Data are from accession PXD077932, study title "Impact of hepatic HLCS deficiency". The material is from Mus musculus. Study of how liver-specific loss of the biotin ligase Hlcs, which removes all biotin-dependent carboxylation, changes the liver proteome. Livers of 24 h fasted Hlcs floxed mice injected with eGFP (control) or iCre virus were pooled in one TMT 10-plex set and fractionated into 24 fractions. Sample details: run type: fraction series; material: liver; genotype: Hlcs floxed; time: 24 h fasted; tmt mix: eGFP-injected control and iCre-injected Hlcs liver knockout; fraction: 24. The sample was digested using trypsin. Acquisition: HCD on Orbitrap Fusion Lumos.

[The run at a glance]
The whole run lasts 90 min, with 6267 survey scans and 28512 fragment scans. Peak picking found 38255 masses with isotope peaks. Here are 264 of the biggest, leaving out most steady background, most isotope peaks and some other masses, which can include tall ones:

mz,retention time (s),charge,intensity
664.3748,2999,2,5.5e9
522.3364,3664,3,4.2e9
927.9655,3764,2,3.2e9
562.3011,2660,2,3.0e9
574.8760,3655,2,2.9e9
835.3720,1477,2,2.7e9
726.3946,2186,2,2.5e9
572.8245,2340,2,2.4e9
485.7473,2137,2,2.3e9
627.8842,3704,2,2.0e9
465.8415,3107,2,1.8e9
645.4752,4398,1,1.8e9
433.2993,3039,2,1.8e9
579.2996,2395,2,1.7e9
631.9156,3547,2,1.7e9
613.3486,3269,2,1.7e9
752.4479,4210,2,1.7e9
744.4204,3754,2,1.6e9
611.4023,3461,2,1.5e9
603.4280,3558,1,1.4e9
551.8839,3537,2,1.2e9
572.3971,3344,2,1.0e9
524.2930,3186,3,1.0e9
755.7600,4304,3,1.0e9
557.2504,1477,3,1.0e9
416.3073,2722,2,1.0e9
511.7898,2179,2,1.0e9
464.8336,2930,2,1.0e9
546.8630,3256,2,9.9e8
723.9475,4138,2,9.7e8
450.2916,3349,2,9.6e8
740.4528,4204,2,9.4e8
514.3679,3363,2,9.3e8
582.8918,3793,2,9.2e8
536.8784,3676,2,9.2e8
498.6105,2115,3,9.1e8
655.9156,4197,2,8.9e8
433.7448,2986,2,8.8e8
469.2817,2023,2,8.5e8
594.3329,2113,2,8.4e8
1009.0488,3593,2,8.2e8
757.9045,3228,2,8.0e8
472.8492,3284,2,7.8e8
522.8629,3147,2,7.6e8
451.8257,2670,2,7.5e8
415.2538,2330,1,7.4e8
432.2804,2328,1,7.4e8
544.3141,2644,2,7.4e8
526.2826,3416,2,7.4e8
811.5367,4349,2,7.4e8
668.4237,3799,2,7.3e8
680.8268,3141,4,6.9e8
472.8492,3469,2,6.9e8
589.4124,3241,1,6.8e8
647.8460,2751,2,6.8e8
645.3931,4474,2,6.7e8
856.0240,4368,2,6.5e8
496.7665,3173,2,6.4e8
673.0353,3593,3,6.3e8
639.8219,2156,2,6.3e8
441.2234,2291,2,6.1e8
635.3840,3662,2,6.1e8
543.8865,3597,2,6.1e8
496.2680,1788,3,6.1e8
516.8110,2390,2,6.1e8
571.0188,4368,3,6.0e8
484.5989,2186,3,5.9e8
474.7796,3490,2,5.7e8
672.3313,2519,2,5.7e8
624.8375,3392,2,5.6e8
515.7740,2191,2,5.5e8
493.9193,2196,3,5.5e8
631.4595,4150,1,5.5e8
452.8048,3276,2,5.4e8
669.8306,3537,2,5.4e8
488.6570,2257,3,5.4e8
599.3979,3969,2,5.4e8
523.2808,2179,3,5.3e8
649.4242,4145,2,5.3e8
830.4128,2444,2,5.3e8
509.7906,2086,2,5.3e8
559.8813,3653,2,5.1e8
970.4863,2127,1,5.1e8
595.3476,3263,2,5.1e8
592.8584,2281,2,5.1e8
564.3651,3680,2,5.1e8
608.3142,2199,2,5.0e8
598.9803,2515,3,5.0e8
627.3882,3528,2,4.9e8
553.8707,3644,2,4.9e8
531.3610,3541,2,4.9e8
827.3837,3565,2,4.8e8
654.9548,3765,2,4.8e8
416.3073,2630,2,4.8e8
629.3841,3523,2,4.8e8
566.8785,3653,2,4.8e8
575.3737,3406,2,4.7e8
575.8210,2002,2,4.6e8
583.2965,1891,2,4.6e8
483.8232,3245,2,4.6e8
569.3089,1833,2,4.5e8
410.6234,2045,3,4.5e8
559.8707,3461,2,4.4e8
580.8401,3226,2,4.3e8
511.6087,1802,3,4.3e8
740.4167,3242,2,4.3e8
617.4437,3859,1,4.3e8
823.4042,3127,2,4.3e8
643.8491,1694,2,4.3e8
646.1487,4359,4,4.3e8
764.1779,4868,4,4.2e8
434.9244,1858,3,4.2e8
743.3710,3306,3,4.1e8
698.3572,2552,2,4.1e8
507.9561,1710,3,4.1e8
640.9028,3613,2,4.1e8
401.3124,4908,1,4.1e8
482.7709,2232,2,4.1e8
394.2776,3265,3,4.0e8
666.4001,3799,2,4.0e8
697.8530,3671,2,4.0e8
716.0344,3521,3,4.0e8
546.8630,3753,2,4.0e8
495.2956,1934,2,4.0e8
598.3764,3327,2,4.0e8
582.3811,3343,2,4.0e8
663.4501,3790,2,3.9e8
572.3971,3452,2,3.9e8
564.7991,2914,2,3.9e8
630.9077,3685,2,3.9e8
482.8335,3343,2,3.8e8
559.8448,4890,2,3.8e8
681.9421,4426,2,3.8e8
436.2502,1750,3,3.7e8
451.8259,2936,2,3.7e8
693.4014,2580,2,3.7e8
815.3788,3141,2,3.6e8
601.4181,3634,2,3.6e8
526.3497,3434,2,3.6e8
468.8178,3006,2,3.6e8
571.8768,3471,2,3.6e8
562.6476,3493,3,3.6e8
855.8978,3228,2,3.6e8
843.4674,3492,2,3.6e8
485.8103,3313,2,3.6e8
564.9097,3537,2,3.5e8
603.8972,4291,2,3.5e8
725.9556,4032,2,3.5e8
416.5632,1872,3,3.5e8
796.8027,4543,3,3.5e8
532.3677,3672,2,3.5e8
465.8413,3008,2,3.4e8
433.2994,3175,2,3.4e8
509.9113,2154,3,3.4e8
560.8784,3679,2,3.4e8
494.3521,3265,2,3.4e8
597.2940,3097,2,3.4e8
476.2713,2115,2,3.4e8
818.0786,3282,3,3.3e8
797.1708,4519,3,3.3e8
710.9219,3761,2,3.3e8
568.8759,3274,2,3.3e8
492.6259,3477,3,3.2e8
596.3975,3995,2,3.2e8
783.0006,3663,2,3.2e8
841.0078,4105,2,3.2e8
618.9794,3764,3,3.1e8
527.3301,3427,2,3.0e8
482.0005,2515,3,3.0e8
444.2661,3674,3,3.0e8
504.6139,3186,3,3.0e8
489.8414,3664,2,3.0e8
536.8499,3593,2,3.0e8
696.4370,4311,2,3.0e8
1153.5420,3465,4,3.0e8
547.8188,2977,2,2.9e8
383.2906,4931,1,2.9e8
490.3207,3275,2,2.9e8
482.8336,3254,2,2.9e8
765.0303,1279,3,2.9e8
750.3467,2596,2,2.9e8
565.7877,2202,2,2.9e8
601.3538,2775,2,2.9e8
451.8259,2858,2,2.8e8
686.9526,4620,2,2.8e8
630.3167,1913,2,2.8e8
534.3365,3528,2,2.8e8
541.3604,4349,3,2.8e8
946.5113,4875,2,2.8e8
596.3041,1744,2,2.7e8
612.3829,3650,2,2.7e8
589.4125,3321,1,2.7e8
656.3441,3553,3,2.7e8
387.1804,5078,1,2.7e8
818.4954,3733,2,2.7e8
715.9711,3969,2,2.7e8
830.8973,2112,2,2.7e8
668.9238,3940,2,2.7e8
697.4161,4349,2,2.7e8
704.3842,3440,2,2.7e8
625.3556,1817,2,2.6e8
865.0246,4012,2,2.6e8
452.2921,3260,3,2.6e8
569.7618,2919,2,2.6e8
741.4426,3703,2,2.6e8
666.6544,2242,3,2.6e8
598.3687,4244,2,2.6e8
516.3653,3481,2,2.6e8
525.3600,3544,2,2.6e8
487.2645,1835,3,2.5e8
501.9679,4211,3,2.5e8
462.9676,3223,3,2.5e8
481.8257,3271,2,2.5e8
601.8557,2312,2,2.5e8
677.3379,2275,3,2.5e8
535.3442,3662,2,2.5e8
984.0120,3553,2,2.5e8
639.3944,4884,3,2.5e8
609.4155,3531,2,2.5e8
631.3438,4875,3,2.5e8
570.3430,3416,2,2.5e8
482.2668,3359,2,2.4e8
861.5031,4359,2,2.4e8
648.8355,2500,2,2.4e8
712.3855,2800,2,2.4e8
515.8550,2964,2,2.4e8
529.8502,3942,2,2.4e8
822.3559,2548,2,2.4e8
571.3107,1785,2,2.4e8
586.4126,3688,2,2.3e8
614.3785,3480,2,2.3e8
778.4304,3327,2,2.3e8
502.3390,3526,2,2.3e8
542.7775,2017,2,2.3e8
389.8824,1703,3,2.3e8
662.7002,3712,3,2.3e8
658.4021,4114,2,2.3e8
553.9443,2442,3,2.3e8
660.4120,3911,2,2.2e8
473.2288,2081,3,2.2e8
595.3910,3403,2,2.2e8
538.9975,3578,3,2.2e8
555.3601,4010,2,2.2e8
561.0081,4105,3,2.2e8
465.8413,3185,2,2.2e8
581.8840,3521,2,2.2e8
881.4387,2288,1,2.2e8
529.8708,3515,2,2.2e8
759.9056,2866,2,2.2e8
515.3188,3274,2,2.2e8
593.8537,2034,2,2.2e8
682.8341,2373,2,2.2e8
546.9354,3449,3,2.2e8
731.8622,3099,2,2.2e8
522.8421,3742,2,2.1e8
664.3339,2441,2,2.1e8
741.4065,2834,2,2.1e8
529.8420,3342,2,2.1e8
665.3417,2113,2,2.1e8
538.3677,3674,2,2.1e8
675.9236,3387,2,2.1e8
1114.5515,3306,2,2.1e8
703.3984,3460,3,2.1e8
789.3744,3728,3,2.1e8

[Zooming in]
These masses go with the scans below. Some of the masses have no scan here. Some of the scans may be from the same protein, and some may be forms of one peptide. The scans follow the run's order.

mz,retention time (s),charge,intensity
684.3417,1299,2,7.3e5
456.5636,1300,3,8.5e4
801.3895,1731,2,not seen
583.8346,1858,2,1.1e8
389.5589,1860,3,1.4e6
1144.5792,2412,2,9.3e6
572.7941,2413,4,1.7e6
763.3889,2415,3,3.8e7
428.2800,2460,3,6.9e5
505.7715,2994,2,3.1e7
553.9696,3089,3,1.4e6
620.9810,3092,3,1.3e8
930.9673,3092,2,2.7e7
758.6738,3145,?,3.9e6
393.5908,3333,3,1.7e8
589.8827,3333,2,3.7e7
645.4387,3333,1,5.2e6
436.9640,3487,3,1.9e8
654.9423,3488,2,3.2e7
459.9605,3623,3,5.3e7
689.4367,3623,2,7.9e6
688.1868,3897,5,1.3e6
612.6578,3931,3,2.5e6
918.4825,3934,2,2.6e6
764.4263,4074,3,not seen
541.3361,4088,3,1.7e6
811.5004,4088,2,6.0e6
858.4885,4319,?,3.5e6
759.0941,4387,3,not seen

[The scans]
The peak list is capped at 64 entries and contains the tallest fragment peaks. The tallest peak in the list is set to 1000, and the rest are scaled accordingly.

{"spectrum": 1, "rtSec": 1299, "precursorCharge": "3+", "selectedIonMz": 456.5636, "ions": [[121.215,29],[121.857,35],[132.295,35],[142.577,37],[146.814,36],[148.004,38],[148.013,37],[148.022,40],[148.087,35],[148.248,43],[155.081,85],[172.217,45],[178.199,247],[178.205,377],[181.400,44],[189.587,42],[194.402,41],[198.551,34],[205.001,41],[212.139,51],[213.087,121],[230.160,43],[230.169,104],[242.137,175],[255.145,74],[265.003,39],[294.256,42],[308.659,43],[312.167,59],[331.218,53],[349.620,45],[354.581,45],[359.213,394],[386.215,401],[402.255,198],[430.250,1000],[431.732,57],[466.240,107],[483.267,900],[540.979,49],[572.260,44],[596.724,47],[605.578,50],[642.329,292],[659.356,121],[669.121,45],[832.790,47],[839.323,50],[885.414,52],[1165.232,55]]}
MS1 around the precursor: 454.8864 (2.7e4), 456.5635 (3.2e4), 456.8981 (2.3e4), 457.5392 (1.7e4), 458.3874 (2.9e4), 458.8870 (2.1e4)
Candidate peptides:
1. (tmt)-EAPDQDPGGPR - 98%
Protein: tRNA-dihydrouridine(20) synthase [NAD(P)+]-like (Dus2, Q9D7B1)
Fragment assignments: int PG at 155.081; int PD at 213.087; whole tag at 230.169; y5++ at 242.137; y2-NH3+ at 255.145; y3-NH3+ at 312.167; a1+ at 331.218; b1+ at 359.213; y4+ at 386.215; a2+ at 402.255; b2+ at 430.250; y5-NH3+ at 466.240; y5+ at 483.267; b4+ at 642.329; b6+ at 885.414

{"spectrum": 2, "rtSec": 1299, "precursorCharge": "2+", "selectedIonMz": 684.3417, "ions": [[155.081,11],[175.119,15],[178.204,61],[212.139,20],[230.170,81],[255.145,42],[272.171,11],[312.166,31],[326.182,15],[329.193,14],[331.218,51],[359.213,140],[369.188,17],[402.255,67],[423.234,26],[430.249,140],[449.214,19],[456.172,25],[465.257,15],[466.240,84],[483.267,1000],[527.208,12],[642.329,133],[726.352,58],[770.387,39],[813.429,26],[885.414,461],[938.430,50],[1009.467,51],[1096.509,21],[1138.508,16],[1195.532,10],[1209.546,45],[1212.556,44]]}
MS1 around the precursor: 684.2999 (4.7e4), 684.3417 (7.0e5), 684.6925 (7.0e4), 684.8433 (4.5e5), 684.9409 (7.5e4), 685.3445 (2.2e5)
The same neutral mass as scan 1, in a different charge state and at about the same time. The peaks in common include that scan's b1+, b2+, b4+, b6+ and y5+.
Candidate peptides:
1. (tmt)-EAPDQDPGGPR - 99%
Protein: tRNA-dihydrouridine(20) synthase [NAD(P)+]-like (Dus2, Q9D7B1)
Fragment assignments: int PG at 155.081; y1+ at 175.119; whole tag at 230.170; y2-NH3+ at 255.145; y2+ at 272.171; y3-NH3+ at 312.166; y3+ at 329.193; a1+ at 331.218; b1+ at 359.213; y4-NH3+ at 369.188; a2+ at 402.255; b2+ at 430.249; int PDQD at 456.172; y5-NH3+ at 466.240; y5+ at 483.267; b4+ at 642.329; y7+ at 726.352; b5+ at 770.387; b6+ at 885.414; y9+ at 938.430; y10+ at 1009.467; b9+ at 1096.509

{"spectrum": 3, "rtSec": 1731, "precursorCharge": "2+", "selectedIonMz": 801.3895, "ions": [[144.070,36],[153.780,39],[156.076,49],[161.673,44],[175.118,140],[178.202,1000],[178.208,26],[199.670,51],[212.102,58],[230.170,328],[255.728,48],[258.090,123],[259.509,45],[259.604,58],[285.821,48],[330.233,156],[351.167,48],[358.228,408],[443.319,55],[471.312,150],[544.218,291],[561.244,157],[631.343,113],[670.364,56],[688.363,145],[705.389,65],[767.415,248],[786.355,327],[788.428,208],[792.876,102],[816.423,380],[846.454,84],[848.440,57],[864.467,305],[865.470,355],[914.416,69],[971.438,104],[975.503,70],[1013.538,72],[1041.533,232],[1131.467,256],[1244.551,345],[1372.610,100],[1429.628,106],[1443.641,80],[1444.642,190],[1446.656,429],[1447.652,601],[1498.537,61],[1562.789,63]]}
Candidate peptides:
1. (tmt)-QIC(cam)GQPQPC(cam)ER - 99%
Protein: Zinc finger CCCH-type antiviral protein 1 (Zc3hav1, Q3UPF5)
Fragment assignments: y1+ at 175.118; whole tag at 230.170; int PC(cam) at 258.090; a1+ at 330.233; b1+ at 358.228; a2+ at 443.319; b2+ at 471.312; y4-NH3+ at 544.218; y4+ at 561.244; b3+ at 631.343; b4+ at 688.363; y6+ at 786.355; a5+ at 788.428; prec-NH3++ at 792.876; b5+ at 816.423; y7+ at 914.416; y8+ at 971.438; a7+ at 1013.538; b7+ at 1041.533; y9+ at 1131.467; y10+ at 1244.551

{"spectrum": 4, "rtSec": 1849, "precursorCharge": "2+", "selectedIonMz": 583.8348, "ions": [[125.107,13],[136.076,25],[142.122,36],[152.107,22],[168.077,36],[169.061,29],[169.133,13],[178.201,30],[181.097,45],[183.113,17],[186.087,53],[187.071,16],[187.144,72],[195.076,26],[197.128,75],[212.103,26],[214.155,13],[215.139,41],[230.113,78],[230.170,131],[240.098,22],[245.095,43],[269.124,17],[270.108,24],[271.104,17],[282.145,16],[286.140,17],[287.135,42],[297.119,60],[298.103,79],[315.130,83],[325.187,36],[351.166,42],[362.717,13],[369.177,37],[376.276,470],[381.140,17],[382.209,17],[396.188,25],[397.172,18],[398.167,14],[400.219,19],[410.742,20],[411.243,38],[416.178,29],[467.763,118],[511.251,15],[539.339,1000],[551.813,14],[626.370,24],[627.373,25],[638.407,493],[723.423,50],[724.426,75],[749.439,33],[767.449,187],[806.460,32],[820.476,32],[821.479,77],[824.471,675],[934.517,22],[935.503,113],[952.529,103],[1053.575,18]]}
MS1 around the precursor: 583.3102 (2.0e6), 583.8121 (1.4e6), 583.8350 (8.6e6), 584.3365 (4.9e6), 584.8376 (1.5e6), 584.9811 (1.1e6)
Candidate peptides:
1. LTQGEVYK(tmt) - 99%
Protein: Fatty acid synthase (Fasn, P19096)
Fragment assignments: imm(Y) at 136.076; int GE-H2O at 169.061; int QG at 186.087; int GE at 187.071; a2+ at 187.144; b2-H2O+ at 197.128; int TQ-H2O at 212.103; b2+ at 215.139; int TQ at 230.113; whole tag at 230.170; int TQG-H2O at 269.124; int GEV at 286.140; int TQG at 287.135; int QGE-H2O at 297.119; int QGE at 315.130; b3-H2O+ at 325.187; y1+ at 376.276; b4-H2O+ at 382.209; b4+ at 400.219; int TQGE at 416.178; y6-H2O++ at 467.763; b5-H2O+ at 511.251; y2+ at 539.339; y3+ at 638.407; y4-H2O+ at 749.439; y4+ at 767.449; y5-H2O+ at 806.460; y5+ at 824.471; y6-H2O+ at 934.517; y6-NH3+ at 935.503; y6+ at 952.529; y7+ at 1053.575

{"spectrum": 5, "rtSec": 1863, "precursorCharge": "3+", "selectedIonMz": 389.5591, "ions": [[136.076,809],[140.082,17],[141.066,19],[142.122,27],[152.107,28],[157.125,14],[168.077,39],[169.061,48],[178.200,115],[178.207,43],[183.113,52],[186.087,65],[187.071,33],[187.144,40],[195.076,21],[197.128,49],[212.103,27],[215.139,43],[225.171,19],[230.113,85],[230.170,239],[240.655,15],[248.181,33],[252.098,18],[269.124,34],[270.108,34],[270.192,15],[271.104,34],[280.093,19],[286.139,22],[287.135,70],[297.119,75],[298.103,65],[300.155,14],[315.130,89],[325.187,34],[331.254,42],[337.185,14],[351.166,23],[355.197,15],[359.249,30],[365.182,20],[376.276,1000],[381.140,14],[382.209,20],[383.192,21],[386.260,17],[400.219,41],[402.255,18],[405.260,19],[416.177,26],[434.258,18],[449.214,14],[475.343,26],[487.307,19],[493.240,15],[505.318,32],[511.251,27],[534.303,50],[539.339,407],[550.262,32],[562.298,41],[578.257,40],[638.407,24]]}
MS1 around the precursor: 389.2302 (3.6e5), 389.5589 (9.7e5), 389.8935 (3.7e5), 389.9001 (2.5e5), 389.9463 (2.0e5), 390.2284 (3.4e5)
Same neutral mass as scan 4, at another charge and at about the same time. The peaks in common include that scan's b2+, b4+, y1+, y2+ and y3+.
Candidate peptides:
1. LTQGEVYK(tmt) - 99%
Protein: Fatty acid synthase (Fasn, P19096)
Fragment assignments: imm(Y) at 136.076; int GE-H2O at 169.061; int QG at 186.087; int GE at 187.071; a2+ at 187.144; b2-H2O+ at 197.128; int TQ-H2O at 212.103; b2+ at 215.139; int TQ at 230.113; whole tag at 230.170; int TQG-H2O at 269.124; int GEV at 286.139; int TQG at 287.135; int QGE-H2O at 297.119; int QGE at 315.130; b3-H2O+ at 325.187; y1-NH3+ at 359.249; y1+ at 376.276; b4-H2O+ at 382.209; b4-NH3+ at 383.192; b4+ at 400.219; int TQGE at 416.177; b5-H2O+ at 511.251; y2+ at 539.339; y3+ at 638.407

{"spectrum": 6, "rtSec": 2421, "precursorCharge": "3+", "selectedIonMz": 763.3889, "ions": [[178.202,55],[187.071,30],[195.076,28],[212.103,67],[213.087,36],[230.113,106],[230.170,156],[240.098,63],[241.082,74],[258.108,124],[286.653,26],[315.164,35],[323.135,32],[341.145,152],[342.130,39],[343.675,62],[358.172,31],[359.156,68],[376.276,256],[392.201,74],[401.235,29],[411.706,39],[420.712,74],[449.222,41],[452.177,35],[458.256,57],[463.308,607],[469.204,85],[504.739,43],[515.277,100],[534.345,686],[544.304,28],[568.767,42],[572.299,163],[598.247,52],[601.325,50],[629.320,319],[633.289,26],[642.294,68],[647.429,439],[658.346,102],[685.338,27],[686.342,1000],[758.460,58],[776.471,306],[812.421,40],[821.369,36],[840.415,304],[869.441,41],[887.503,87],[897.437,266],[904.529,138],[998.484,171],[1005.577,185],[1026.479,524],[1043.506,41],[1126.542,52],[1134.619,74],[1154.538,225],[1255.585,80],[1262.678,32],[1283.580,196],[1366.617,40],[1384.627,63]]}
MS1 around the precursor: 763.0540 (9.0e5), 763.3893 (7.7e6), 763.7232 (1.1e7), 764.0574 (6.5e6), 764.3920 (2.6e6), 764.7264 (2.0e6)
Candidate peptides:
1. (tmt)-GGGGGGGGPGGEQETQELASK(tmt) - 99%
Protein: Transcriptional regulator protein Pur-beta (Purb, O35295)
Fragment assignments: int GE at 187.071; int GGP at 212.103; int TQ at 230.113; whole tag at 230.170; int EQ-H2O at 240.098; int EQ at 258.108; int PGGE at 341.145; int QET at 359.156; y1+ at 376.276; b3+ at 401.235; b4+ at 458.256; y2+ at 463.308; int PGGEQ at 469.204; b5+ at 515.277; y3+ at 534.345; a6+ at 544.304; b6+ at 572.299; int PGGEQE at 598.247; a7+ at 601.325; b7+ at 629.320; y4+ at 647.429; a8+ at 658.346; b8+ at 686.342; y5-H2O+ at 758.460; y5+ at 776.471; a10+ at 812.421; b10+ at 840.415; a11+ at 869.441; y6-NH3+ at 887.503; b11+ at 897.437; y6+ at 904.529; a12+ at 998.484; y7+ at 1005.577; b12+ at 1026.479; a13+ at 1126.542; y8+ at 1134.619; b13+ at 1154.538; a14+ at 1255.585; y9+ at 1262.678; b14+ at 1283.580; b15-H2O+ at 1366.617; b15+ at 1384.627

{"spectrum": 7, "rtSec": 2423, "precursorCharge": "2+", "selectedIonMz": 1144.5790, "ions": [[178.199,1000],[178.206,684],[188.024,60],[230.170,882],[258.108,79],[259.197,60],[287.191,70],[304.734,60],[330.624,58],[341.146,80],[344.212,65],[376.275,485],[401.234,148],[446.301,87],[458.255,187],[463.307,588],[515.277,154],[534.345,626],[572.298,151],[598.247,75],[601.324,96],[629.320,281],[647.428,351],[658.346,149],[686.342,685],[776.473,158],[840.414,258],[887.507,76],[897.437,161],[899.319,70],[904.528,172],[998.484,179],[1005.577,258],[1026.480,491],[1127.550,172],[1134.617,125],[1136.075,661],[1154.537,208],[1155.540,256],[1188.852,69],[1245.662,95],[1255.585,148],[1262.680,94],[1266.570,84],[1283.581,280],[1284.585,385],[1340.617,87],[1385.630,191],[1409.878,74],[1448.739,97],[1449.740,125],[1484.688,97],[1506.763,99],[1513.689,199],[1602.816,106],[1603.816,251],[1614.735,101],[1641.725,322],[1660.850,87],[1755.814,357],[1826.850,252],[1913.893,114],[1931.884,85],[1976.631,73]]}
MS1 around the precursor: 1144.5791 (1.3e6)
Same neutral mass as scan 6, at another charge and at about the same time. Recurring here: that scan's y2+, y3+, y4+, y5+, y6+, y7+, y8+ and y9+.
Candidate peptides:
1. (tmt)-GGGGGGGGPGGEQETQELASK(tmt) - 99%
Protein: Transcriptional regulator protein Pur-beta (Purb, O35295)
Fragment assignments: whole tag at 230.170; int EQ at 258.108; a1+ at 259.197; b1+ at 287.191; int PGGE at 341.146; b2+ at 344.212; y1+ at 376.275; b3+ at 401.234; b4+ at 458.255; y2+ at 463.307; b5+ at 515.277; y3+ at 534.345; b6+ at 572.298; int PGGEQE at 598.247; a7+ at 601.324; b7+ at 629.320; y4+ at 647.428; a8+ at 658.346; b8+ at 686.342; y5+ at 776.473; b10+ at 840.414; y6-NH3+ at 887.507; b11+ at 897.437; y6+ at 904.528; a12+ at 998.484; y7+ at 1005.577; b12+ at 1026.480; y8+ at 1134.617; prec-NH3++ at 1136.075; b13+ at 1154.537; b13+ 13C at 1155.540; y9-NH3+ at 1245.662; a14+ at 1255.585; y9+ at 1262.680; b14+ at 1283.581; b14+ 13C at 1284.585; y11+ at 1448.739; y11+ 13C at 1449.740; y13+ at 1602.816; b17+ at 1641.725

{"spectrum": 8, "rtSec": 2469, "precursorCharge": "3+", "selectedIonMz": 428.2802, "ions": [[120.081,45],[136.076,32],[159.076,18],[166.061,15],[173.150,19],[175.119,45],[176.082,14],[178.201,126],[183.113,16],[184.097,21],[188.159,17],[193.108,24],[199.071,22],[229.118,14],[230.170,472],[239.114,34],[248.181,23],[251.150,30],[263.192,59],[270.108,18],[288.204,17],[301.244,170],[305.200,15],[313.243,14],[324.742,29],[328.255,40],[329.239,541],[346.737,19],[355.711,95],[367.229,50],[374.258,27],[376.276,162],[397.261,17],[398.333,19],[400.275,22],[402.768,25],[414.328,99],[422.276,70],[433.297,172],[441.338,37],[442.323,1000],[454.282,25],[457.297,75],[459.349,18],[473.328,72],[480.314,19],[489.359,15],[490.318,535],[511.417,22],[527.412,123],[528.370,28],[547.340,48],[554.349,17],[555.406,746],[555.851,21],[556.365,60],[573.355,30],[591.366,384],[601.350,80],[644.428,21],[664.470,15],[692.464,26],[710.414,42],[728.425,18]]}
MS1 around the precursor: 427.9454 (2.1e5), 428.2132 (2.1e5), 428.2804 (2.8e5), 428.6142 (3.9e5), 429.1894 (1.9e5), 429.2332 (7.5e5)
Candidate peptides:
1. (tmt)-VLLHTGGK(tmt) - 99%
Protein: Fatty acid synthase (Fasn, P19096)
Fragment assignments: int TG at 159.076; whole tag at 230.170; int HT at 239.114; int LH at 251.150; a1+ at 301.244; b1+ at 329.239; b4++ at 346.737; y5-H2O++ at 355.711; y1+ at 376.276; b5++ at 397.261; a2+ at 414.328; prec-H2O+++ at 422.276; y2+ at 433.297; b2+ at 442.323; b7++ at 454.282; y3+ at 490.318; a3+ at 527.412; b3+ at 555.406; y4-H2O+ at 573.355; y4+ at 591.366; a4+ at 664.470; b4+ at 692.464; y5-H2O+ at 710.414; y5+ at 728.425

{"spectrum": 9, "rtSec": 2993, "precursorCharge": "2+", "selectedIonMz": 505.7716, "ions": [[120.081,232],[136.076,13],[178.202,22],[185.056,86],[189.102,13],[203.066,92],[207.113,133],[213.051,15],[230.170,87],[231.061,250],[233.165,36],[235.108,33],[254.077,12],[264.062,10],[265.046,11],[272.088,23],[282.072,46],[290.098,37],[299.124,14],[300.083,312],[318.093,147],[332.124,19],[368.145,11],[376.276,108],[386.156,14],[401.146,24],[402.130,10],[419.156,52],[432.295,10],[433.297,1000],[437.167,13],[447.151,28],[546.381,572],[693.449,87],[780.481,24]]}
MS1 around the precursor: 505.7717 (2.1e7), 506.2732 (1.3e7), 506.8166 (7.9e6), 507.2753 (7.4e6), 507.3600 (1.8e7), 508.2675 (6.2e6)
Candidate peptides:
1. DDSFLGK(tmt) - 98%
Protein: Alpha-parvin (Parva, Q9EPC1)
Fragment assignments: imm(F) at 120.081; a2+ at 203.066; int SF-CO at 207.113; b2-H2O+ at 213.051; whole tag at 230.170; b2+ at 231.061; int SF at 235.108; a3+ at 290.098; b3-H2O+ at 300.083; b3+ at 318.093; y1+ at 376.276; y2+ at 433.297; b4-H2O+ at 447.151; y3+ at 546.381; y4+ at 693.449; y5+ at 780.481

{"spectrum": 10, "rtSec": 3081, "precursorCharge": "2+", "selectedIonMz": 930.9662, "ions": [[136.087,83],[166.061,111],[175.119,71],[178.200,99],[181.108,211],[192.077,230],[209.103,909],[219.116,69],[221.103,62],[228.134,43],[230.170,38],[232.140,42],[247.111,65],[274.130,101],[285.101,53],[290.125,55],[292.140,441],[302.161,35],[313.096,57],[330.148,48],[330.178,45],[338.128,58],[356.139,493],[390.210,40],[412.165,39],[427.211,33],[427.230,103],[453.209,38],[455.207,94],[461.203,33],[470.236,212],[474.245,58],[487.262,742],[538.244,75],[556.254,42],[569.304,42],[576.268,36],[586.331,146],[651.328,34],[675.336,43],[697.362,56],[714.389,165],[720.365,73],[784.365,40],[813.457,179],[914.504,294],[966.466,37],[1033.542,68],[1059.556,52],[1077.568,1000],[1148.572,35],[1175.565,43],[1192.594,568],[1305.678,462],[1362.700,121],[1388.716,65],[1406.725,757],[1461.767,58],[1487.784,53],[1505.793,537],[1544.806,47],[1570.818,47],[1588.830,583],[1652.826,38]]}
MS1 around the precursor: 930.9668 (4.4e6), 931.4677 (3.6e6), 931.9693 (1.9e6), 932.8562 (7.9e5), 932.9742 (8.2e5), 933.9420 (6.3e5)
Candidate peptides:
1. AHM(ox)VTLDYTVQVPGTGR - 99%
Protein: Glycine N-methyltransferase (Gnmt, Q9QXF8)
Fragment assignments: y1+ at 175.119; a2+ at 181.108; b2+ at 209.103; int M(ox)V-CO at 219.116; int VQ at 228.134; y2+ at 232.140; int M(ox)V at 247.111; int HM(ox) at 285.101; b3-CH4SO+ at 292.140; b3-H2O+ at 338.128; b3+ at 356.139; y4+ at 390.210; a4+ at 427.211; b4+ at 455.207; y5-NH3+ at 470.236; y5+ at 487.262; b5-H2O+ at 538.244; b5+ at 556.254; y6-NH3+ at 569.304; y6+ at 586.331; b6-H2O+ at 651.328; y7-NH3+ at 697.362; y7+ at 714.389; b7-CH4SO+ at 720.365; b7+ at 784.365; y8+ at 813.457; y9+ at 914.504; y10-H2O+ at 1059.556; y10+ at 1077.568; y11-NH3+ at 1175.565; y11+ at 1192.594; y12+ at 1305.678; y13-H2O+ at 1388.716; y13+ at 1406.725; y14-H2O+ at 1487.784; y14+ at 1505.793; y15-CH4SO+ at 1588.830; y15+ at 1652.826

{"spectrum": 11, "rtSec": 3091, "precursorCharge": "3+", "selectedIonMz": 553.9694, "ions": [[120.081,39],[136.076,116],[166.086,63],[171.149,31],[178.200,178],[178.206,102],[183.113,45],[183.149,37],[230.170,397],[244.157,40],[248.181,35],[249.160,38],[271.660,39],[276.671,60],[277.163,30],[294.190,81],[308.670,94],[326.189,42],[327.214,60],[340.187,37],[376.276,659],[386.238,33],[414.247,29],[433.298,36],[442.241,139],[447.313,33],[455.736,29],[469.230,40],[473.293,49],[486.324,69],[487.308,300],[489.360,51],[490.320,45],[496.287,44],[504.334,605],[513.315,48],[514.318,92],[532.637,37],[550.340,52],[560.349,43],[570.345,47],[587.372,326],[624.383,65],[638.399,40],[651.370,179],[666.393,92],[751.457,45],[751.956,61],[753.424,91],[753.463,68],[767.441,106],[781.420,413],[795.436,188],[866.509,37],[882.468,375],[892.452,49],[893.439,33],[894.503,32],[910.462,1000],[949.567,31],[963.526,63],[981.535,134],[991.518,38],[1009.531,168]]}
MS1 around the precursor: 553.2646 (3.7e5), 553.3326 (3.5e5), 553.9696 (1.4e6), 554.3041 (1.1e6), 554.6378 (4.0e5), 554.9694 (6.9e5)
Candidate peptides:
1. DGLRPLEEVM(ox)QK(tmt) - 99%
Protein: tRNA-dihydrouridine(20) synthase [NAD(P)+]-like (Dus2, Q9D7B1)
Fragment assignments: whole tag at 230.170; y2-NH3++ at 244.157; y3-CH4SO++ at 294.190; y3++ at 326.189; int GLR at 327.214; int PLE at 340.187; y1+ at 376.276; a4+ at 414.247; b4+ at 442.241; b8++ at 455.736; int PLEE at 469.230; y2-H2O+ at 486.324; y2-NH3+ at 487.308; int RPLE at 496.287; y2+ at 504.334; prec-CH4SO+++ at 532.637; y3-CH4SO+ at 587.372; y3+ at 651.370; a7+ at 753.424; b7+ at 781.420; a8+ at 882.468; b8-H2O+ at 892.452; b8-NH3+ at 893.439; b8+ at 910.462; a9+ at 981.535; b9-H2O+ at 991.518; b9+ at 1009.531

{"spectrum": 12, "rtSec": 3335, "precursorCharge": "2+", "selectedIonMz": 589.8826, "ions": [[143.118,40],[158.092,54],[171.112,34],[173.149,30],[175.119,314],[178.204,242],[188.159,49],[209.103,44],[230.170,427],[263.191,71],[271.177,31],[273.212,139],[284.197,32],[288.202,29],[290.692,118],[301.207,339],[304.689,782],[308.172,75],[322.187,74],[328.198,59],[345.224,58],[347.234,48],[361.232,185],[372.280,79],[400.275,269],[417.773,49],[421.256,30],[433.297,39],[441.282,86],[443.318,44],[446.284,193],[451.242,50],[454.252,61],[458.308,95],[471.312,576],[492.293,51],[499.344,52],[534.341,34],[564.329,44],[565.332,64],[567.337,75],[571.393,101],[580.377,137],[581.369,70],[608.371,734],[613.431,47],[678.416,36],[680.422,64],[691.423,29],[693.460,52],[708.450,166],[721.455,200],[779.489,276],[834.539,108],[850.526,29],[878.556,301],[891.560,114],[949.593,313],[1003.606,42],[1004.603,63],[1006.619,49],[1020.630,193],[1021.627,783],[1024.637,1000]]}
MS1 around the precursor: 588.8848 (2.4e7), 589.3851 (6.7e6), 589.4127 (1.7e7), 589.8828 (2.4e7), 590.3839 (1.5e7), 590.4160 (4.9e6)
Candidate peptides:
1. (tmt)-AVAHILGIR - 99%
Protein: Fatty acid synthase (Fasn, P19096)
Fragment assignments: int VA-CO at 143.118; y1-NH3+ at 158.092; int VA at 171.112; y1+ at 175.119; int AH at 209.103; whole tag at 230.170; y2-NH3+ at 271.177; a1+ at 273.212; int ILG at 284.197; y2+ at 288.202; b1+ at 301.207; b4++ at 304.689; int VAH at 308.172; int AHI at 322.187; y3-NH3+ at 328.198; y3+ at 345.224; b5++ at 361.232; a2+ at 372.280; b2+ at 400.275; b6++ at 417.773; int VAHI at 421.256; y4-NH3+ at 441.282; a3+ at 443.318; b7++ at 446.284; y4+ at 458.308; b3+ at 471.312; y5+ at 571.393; a4+ at 580.377; prec-NH3++ at 581.369; b4+ at 608.371; y6-NH3+ at 691.423; a5+ at 693.460; y6+ at 708.450; b5+ at 721.455; y7+ at 779.489; b6+ at 834.539; y8+ at 878.556; b7+ at 891.560

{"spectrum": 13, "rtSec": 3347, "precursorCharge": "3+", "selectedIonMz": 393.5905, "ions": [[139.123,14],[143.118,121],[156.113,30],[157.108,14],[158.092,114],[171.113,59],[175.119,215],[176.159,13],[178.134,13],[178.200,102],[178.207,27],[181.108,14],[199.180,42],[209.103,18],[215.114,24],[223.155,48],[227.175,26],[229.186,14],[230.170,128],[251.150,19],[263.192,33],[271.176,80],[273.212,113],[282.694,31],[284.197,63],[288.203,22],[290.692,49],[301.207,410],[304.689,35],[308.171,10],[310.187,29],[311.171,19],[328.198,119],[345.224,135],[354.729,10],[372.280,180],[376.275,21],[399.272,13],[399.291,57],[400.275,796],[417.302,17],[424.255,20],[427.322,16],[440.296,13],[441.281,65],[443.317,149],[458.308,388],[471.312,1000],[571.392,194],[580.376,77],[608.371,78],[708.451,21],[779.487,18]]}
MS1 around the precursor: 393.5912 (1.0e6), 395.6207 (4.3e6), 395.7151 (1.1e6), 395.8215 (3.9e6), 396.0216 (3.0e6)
Same neutral mass as scan 12, at another charge and at about the same time. Recurring here: that scan's b4++, y1+, y2+, y3+, y4+, y5+, y6+ and y7+.
Candidate peptides:
1. (tmt)-AVAHILGIR - 99%
Protein: Fatty acid synthase (Fasn, P19096)
Fragment assignments: int VA-CO at 143.118; y1-H2O+ at 157.108; y1-NH3+ at 158.092; int VA at 171.113; y1+ at 175.119; int AH-CO at 181.108; int IL-CO at 199.180; int AH at 209.103; int HI-CO at 223.155; int IL at 227.175; whole tag at 230.170; int HI at 251.150; y2-NH3+ at 271.176; a1+ at 273.212; int ILG at 284.197; y2+ at 288.203; b1+ at 301.207; b4++ at 304.689; int VAH at 308.171; y3-NH3+ at 328.198; y3+ at 345.224; y6++ at 354.729; a2+ at 372.280; b2+ at 400.275; y4-H2O+ at 440.296; y4-NH3+ at 441.281; a3+ at 443.317; y4+ at 458.308; b3+ at 471.312; y5+ at 571.392; a4+ at 580.376; b4+ at 608.371; y6+ at 708.451; y7+ at 779.487

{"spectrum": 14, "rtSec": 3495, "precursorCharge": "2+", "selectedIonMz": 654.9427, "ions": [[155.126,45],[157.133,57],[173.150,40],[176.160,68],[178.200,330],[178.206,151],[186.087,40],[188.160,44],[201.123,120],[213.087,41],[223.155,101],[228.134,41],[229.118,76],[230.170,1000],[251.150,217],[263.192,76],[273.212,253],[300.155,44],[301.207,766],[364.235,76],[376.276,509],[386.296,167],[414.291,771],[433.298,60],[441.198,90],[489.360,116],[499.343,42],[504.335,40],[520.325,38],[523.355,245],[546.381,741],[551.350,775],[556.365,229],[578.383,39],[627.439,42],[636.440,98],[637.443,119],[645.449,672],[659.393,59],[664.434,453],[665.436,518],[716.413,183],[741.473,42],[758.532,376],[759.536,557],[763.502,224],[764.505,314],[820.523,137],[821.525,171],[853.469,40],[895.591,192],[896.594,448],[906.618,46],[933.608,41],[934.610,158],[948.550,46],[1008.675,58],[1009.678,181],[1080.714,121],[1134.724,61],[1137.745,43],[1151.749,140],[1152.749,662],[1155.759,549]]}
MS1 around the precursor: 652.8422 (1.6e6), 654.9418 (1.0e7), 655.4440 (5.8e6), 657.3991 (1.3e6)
Candidate peptides:
1. (tmt)-ALHLVGLK(tmt) - 99%
Protein: Fatty acid synthase (Fasn, P19096)
Fragment assignments: int LH-CO at 223.155; whole tag at 230.170; int LH at 251.150; a1+ at 273.212; b1+ at 301.207; int LHL at 364.235; y1+ at 376.276; a2+ at 386.296; b2+ at 414.291; y2+ at 489.360; a3+ at 523.355; y3+ at 546.381; b3+ at 551.350; y4-H2O+ at 627.439; a4+ at 636.440; y4+ at 645.449; b4+ at 664.434; y5+ at 758.532; b5+ at 763.502; b6+ at 820.523; y6+ at 895.591; b7+ at 933.608; y7+ at 1008.675

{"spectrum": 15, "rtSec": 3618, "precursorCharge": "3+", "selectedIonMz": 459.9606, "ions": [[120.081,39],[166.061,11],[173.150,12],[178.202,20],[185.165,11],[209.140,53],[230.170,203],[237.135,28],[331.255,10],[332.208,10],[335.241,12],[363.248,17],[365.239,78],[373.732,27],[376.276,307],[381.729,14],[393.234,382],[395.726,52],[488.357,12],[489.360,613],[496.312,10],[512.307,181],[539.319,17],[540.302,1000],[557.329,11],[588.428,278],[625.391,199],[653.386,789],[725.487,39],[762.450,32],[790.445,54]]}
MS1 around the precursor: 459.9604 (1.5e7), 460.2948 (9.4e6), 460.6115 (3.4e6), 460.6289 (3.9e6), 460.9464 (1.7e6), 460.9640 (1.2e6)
Candidate peptides:
1. (tmt)-YFIHVLK(tmt) - 99%
Protein: Glycine N-methyltransferase (Gnmt, Q9QXF8)
Fragment assignments: imm(F) at 120.081; int HV-CO at 209.140; whole tag at 230.170; int HV at 237.135; y4++ at 363.248; a1+ at 365.239; y1+ at 376.276; b1+ at 393.234; b4++ at 395.726; y2+ at 489.360; a2+ at 512.307; b2+ at 540.302; y3+ at 588.428; a3+ at 625.391; b3+ at 653.386; y4+ at 725.487; a4+ at 762.450; b4+ at 790.445

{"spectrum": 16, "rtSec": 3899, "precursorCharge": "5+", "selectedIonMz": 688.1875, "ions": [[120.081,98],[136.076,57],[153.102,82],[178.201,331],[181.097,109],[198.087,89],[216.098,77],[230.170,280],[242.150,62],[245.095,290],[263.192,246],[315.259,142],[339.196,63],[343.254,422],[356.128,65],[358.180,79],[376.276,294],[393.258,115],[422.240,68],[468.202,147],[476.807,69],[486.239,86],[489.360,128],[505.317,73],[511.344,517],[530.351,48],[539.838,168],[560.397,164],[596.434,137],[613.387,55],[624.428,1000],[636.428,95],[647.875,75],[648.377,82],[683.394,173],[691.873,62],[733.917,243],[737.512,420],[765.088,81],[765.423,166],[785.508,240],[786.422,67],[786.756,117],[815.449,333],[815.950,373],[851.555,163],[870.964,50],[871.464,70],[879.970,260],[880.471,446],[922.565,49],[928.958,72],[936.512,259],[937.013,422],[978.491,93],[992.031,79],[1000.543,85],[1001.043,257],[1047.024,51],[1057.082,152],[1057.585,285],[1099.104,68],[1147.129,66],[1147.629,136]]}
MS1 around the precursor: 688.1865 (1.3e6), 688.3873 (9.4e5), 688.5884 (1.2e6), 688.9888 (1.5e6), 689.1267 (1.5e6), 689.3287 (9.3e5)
Candidate peptides:
1. (tmt)-IPALLNTQPM(ox)LQLEYTATDRHPQALK(tmt) - 99%
Protein: Fatty acid synthase (Fasn, P19096)
Fragment assignments: imm(Y) at 136.076; int NT-H2O at 198.087; int NT at 216.098; whole tag at 230.170; int LQ at 242.150; int PM(ox) at 245.095; a1+ at 315.259; b1+ at 343.254; int PM(ox)L at 358.180; y1+ at 376.276; y5++ at 393.258; int QPM(ox)L at 486.239; y2+ at 489.360; b3+ at 511.344; y7++ at 539.838; y3+ at 560.397; a4+ at 596.434; b4+ at 624.428; y9++ at 647.875; y9++ 13C at 648.377; y10++ at 683.394; y11++ at 733.917; b5+ at 737.512; y5+ at 785.508; y18+++ at 786.422; y18+++ 13C at 786.756; y12++ at 815.449; y12++ 13C at 815.950; b6+ at 851.555; y13-H2O++ at 870.964; y13-NH3++ at 871.464; y13++ at 879.970; y13++ 13C at 880.471; y6+ at 922.565; y14++ at 936.512; y14++ 13C at 937.013; y15-NH3++ at 992.031; y15++ at 1000.543; y16++ at 1057.082; y16++ 13C at 1057.585

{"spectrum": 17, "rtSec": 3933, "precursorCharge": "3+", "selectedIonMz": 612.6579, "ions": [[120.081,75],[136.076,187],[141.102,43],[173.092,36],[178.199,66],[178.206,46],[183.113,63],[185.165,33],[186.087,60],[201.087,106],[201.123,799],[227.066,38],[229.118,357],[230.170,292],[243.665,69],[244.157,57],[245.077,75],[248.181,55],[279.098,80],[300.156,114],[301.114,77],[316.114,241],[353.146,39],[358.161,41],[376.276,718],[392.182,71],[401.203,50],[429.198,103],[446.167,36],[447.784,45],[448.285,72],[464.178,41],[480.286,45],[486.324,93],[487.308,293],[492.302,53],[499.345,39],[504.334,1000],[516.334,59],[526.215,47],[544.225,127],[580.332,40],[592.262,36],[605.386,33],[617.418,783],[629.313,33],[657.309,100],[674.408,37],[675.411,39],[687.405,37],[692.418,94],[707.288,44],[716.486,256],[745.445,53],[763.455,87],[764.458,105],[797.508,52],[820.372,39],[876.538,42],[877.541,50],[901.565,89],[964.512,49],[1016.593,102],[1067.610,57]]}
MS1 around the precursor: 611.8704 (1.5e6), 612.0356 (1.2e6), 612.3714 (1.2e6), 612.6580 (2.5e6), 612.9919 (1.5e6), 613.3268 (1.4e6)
Candidate peptides:
1. DLAEDLYDGQVLQK(tmt) - 99%
Protein: Alpha-parvin (Parva, Q9EPC1)
Fragment assignments: imm(Y) at 136.076; int AE-CO at 173.092; int GQ at 186.087; int AE at 201.087; a2+ at 201.123; int ED-H2O at 227.066; b2+ at 229.118; whole tag at 230.170; y2-NH3++ at 244.157; int ED at 245.077; int YD at 279.098; b3+ at 300.156; int DGQ at 301.114; int AED at 316.114; int EDL at 358.161; y1+ at 376.276; int DLY at 392.182; a4+ at 401.203; b4+ at 429.198; int YDGQ at 464.178; y2-H2O+ at 486.324; y2-NH3+ at 487.308; y2+ at 504.334; b5-H2O+ at 526.215; b5+ at 544.225; y3+ at 617.418; a6+ at 629.313; b6+ at 657.309; y4+ at 716.486; b7+ at 820.372; y6+ at 901.565; y7+ at 1016.593

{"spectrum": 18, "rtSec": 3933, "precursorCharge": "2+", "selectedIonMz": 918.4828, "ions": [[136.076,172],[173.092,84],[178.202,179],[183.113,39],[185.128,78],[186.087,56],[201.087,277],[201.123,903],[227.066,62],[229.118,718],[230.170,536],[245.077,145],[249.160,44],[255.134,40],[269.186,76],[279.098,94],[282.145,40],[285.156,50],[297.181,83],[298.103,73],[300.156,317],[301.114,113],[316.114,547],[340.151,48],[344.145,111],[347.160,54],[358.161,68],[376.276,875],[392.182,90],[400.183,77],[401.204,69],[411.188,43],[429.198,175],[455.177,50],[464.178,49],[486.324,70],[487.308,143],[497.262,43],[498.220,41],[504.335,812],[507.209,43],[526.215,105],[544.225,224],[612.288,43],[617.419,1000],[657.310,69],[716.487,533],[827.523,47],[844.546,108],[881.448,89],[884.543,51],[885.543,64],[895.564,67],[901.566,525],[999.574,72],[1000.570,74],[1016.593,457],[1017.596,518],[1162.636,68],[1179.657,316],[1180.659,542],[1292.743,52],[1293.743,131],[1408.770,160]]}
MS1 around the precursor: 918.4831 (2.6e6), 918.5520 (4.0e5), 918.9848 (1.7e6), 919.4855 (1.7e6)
Same neutral mass as scan 17, at another charge and at about the same time. Shared peaks include scan 17's b5+, b6+, y1+, y2+, y3+, y4+, y6+ and y7+.
Candidate peptides:
1. DLAEDLYDGQVLQK(tmt) - 99%
Protein: Alpha-parvin (Parva, Q9EPC1)
Fragment assignments: imm(Y) at 136.076; int AE-CO at 173.092; int LA at 185.128; int GQ at 186.087; int AE at 201.087; a2+ at 201.123; int ED-H2O at 227.066; b2+ at 229.118; whole tag at 230.170; int ED at 245.077; int YD at 279.098; b3-H2O+ at 282.145; int GQV at 285.156; int AED-H2O at 298.103; b3+ at 300.156; int DGQ at 301.114; int AED at 316.114; int EDL-H2O at 340.151; int EDL at 358.161; y1+ at 376.276; int DLY at 392.182; int DGQV at 400.183; a4+ at 401.204; b4-H2O+ at 411.188; b4+ at 429.198; int YDGQ at 464.178; y2-H2O+ at 486.324; y2-NH3+ at 487.308; y2+ at 504.335; int DLYD at 507.209; b5-H2O+ at 526.215; b5+ at 544.225; y3+ at 617.419; b6+ at 657.310; y4+ at 716.487; y5-NH3+ at 827.523; y5+ at 844.546; y6-NH3+ at 884.543; y6+ at 901.566; y7-NH3+ at 999.574; y7-NH3+ 13C at 1000.570; y7+ at 1016.593; y7+ 13C at 1017.596; y8-NH3+ at 1162.636; y8+ at 1179.657; y9+ at 1292.743

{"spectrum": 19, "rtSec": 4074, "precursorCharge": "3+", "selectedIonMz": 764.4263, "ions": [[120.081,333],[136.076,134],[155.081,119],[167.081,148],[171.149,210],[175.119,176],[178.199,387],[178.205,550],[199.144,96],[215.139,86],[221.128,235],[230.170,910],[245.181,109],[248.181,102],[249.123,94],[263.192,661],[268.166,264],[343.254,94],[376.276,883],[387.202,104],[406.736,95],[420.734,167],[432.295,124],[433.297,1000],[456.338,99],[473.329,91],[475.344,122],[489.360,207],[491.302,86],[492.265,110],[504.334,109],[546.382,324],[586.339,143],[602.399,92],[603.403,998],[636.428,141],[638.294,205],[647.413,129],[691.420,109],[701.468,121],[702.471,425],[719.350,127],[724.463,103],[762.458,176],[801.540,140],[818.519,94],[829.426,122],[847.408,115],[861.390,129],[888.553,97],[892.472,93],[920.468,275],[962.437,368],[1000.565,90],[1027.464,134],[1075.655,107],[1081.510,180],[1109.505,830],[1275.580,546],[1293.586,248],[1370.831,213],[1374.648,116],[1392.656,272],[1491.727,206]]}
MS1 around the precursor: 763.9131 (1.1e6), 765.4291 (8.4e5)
Candidate peptides:
1. (tmt)-FDLSNNHPLGM(ox)AIFLK(tmt) - 90%
Protein: Fatty acid synthase (Fasn, P19096)
Fragment assignments: imm(F) at 120.081; whole tag at 230.170; y2++ at 245.181; y1+ at 376.276; y2+ at 489.360; b2+ at 492.265; y3+ at 636.428; a6+ at 892.472; b6+ at 920.468

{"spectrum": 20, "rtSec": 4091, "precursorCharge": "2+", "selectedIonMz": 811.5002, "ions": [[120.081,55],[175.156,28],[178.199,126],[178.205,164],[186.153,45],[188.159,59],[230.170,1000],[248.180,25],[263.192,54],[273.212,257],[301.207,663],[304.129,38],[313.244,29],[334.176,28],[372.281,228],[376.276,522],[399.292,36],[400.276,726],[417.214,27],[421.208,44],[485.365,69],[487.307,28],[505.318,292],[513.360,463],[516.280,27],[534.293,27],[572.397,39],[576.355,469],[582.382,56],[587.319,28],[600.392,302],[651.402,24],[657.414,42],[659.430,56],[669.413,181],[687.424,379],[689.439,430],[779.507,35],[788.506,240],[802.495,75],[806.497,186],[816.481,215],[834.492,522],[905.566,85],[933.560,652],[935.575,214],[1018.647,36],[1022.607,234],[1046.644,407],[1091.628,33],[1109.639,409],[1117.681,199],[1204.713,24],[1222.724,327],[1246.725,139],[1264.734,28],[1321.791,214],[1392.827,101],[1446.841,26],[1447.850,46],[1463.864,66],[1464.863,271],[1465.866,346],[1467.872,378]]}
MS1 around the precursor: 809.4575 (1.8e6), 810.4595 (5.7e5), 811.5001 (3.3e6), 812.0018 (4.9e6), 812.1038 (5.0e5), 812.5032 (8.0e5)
Candidate peptides:
1. (tmt)-AVLSSFVLAEK(tmt) - 99%
Protein: Fatty acid synthase (Fasn, P19096)
Fragment assignments: imm(F) at 120.081; whole tag at 230.170; a1+ at 273.212; b1+ at 301.207; int SFV at 334.176; a2+ at 372.281; y1+ at 376.276; b2+ at 400.276; int SSFV at 421.208; a3+ at 485.365; y2-H2O+ at 487.307; y2+ at 505.318; b3+ at 513.360; a4+ at 572.397; y3+ at 576.355; b4-H2O+ at 582.382; b4+ at 600.392; a5+ at 659.430; b5-H2O+ at 669.413; b5+ at 687.424; y4+ at 689.439; y5+ at 788.506; prec-H2O++ at 802.495; a6+ at 806.497; b6-H2O+ at 816.481; b6+ at 834.492; a7+ at 905.566; b7+ at 933.560; y6+ at 935.575; a8+ at 1018.647; y7+ at 1022.607; b8+ at 1046.644; y8-H2O+ at 1091.628; y8+ at 1109.639; b9+ at 1117.681; y9-H2O+ at 1204.713; y9+ at 1222.724; b10+ at 1246.725; y10+ at 1321.791

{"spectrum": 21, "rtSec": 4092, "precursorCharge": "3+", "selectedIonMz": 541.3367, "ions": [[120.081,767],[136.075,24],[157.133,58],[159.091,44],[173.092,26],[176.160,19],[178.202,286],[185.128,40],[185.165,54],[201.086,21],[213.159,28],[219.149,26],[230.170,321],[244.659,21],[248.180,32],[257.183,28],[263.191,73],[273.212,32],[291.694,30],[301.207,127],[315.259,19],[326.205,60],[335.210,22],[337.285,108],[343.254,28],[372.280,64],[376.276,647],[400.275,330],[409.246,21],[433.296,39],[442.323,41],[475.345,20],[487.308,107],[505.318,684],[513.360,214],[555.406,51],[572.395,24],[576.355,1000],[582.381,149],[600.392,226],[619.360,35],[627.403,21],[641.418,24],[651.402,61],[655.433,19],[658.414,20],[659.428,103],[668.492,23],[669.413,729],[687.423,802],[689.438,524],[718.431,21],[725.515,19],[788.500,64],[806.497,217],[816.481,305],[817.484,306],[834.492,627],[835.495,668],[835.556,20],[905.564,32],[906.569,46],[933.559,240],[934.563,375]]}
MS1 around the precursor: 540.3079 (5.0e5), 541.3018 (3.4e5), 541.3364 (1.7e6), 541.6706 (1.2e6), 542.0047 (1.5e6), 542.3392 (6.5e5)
Same neutral mass as scan 20, in a different charge state and at about the same time. The peaks in common include that scan's b5+, b6+, b7+, y1+, y2+, y3+, y4+ and y5+.
Candidate peptides:
1. (tmt)-AVLSSFVLAEK(tmt) - 99%
Protein: Fatty acid synthase (Fasn, P19096)
Fragment assignments: imm(F) at 120.081; int LA-CO at 157.133; int AE-CO at 173.092; int LA at 185.128; int VL-CO at 185.165; int AE at 201.086; int VL at 213.159; whole tag at 230.170; a1+ at 273.212; b1+ at 301.207; a2+ at 372.280; y1+ at 376.276; b2+ at 400.275; y2-H2O+ at 487.308; y2+ at 505.318; b3+ at 513.360; a4+ at 572.395; y3+ at 576.355; b4-H2O+ at 582.381; b4+ at 600.392; a5+ at 659.428; b5-H2O+ at 669.413; b5+ at 687.423; y4+ at 689.438; y5+ at 788.500; a6+ at 806.497; b6-H2O+ at 816.481; b6-H2O+ 13C at 817.484; b6+ at 834.492; b6+ 13C at 835.495; a7+ at 905.564; b7+ at 933.559

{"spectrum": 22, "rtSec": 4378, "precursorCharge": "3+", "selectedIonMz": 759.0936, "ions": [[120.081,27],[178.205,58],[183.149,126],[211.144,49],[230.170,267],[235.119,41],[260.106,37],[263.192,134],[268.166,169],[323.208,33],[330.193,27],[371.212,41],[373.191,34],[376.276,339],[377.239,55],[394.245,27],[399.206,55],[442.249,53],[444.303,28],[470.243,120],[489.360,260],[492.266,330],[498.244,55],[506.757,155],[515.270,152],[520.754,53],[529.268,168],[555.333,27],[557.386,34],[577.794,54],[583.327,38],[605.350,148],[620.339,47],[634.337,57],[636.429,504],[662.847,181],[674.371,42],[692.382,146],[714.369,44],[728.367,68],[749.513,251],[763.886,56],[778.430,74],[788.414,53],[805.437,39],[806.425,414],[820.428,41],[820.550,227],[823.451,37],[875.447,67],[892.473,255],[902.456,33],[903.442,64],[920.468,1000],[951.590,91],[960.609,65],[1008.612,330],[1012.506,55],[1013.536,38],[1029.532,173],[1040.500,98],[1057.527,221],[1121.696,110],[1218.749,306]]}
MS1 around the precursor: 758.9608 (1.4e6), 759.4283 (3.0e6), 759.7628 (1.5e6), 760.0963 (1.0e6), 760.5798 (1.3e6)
Compared with scan 19, the neutral mass is about 16.00 Da lighter. The peaks in common include scan 19's b2+, b6+, y1+, y2+ and y3+.
Candidate peptides:
1. (tmt)-FDLSNNHPLGMAIFLK(tmt) - 99%
Protein: Fatty acid synthase (Fasn, P19096)
Fragment assignments: imm(F) at 120.081; int PL-CO at 183.149; int PL at 211.144; whole tag at 230.170; int HP at 235.119; int GMA at 260.106; int PLG at 268.166; int LGMA at 373.191; y1+ at 376.276; b1+ at 377.239; int PLGM at 399.206; int PLGMA at 470.243; y2+ at 489.360; b2+ at 492.266; b7-NH3++ at 520.754; b7++ at 529.268; b8++ at 577.794; int PLGMAI at 583.327; b3+ at 605.350; b9++ at 634.337; y3+ at 636.429; b10++ at 662.847; b4-H2O+ at 674.371; b4+ at 692.382; b11++ at 728.367; y4+ at 749.513; b12++ at 763.886; a5+ at 778.430; b5-H2O+ at 788.414; b5+ at 806.425; b13++ at 820.428; y5+ at 820.550; a6+ at 892.473; b6-H2O+ at 902.456; b6-NH3+ at 903.442; b6+ at 920.468; y6+ at 951.590; y7+ at 1008.612; a7+ at 1029.532; b7-NH3+ at 1040.500; b7+ at 1057.527; y8+ at 1121.696; y9+ at 1218.749

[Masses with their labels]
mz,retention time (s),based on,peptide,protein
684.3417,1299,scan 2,(tmt)-EAPDQDPGGPR,Dus2
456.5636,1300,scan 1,(tmt)-EAPDQDPGGPR,Dus2
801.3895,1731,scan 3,(tmt)-QIC(cam)GQPQPC(cam)ER,Zc3hav1
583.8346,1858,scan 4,LTQGEVYK(tmt),Fasn
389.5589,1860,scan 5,LTQGEVYK(tmt),Fasn
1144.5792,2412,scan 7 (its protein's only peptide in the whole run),(tmt)-GGGGGGGGPGGEQETQELASK(tmt),Purb (rests on one peptide)
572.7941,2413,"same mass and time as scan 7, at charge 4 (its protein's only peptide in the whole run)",(tmt)-GGGGGGGGPGGEQETQELASK(tmt),Purb (rests on one peptide)
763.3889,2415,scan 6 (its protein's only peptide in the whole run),(tmt)-GGGGGGGGPGGEQETQELASK(tmt),Purb (rests on one peptide)
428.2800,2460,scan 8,(tmt)-VLLHTGGK(tmt),Fasn
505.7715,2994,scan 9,DDSFLGK(tmt),Parva
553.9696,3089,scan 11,DGLRPLEEVM(ox)QK(tmt),Dus2
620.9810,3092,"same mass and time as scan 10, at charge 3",AHM(ox)VTLDYTVQVPGTGR,Gnmt
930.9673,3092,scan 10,AHM(ox)VTLDYTVQVPGTGR,Gnmt
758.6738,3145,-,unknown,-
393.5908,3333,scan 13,(tmt)-AVAHILGIR,Fasn
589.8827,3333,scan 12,(tmt)-AVAHILGIR,Fasn
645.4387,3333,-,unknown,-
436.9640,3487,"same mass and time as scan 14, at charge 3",(tmt)-ALHLVGLK(tmt),Fasn
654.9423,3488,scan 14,(tmt)-ALHLVGLK(tmt),Fasn
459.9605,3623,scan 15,(tmt)-YFIHVLK(tmt),Gnmt
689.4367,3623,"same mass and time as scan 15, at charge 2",(tmt)-YFIHVLK(tmt),Gnmt
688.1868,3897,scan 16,(tmt)-IPALLNTQPM(ox)LQLEYTATDRHPQALK(tmt),Fasn
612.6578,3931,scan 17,DLAEDLYDGQVLQK(tmt),Parva
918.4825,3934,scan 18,DLAEDLYDGQVLQK(tmt),Parva
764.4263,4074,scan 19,(tmt)-FDLSNNHPLGM(ox)AIFLK(tmt),Fasn
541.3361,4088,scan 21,(tmt)-AVLSSFVLAEK(tmt),Fasn
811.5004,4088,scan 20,(tmt)-AVLSSFVLAEK(tmt),Fasn
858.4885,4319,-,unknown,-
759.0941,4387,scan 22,(tmt)-FDLSNNHPLGMAIFLK(tmt),Fasn

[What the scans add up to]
- Scans 1, 2 and 11: 2 peptides of tRNA-dihydrouridine(20) synthase [NAD(P)+]-like (Dus2, Q9D7B1). These scans cover residues 255-266 and 454-464 of its 493 residues.
- Scans 4, 5, 8, 12, 13, 14, 16, 19, 20, 21 and 22: 7 peptides of Fatty acid synthase (Fasn, P19096). These scans cover residues 986-993, 1251-1276, 1379-1386, 1725-1732, 1765-1780, 2097-2107 and 2124-2132 of its 2504 residues.
- Scans 9, 17 and 18: 2 peptides of Alpha-parvin (Parva, Q9EPC1). These scans cover residues 26-32 and 118-131 of its 372 residues.
- Scans 10 and 15: 2 peptides of Glycine N-methyltransferase (Gnmt, Q9QXF8). These scans cover residues 214-230 and 284-290 of its 293 residues.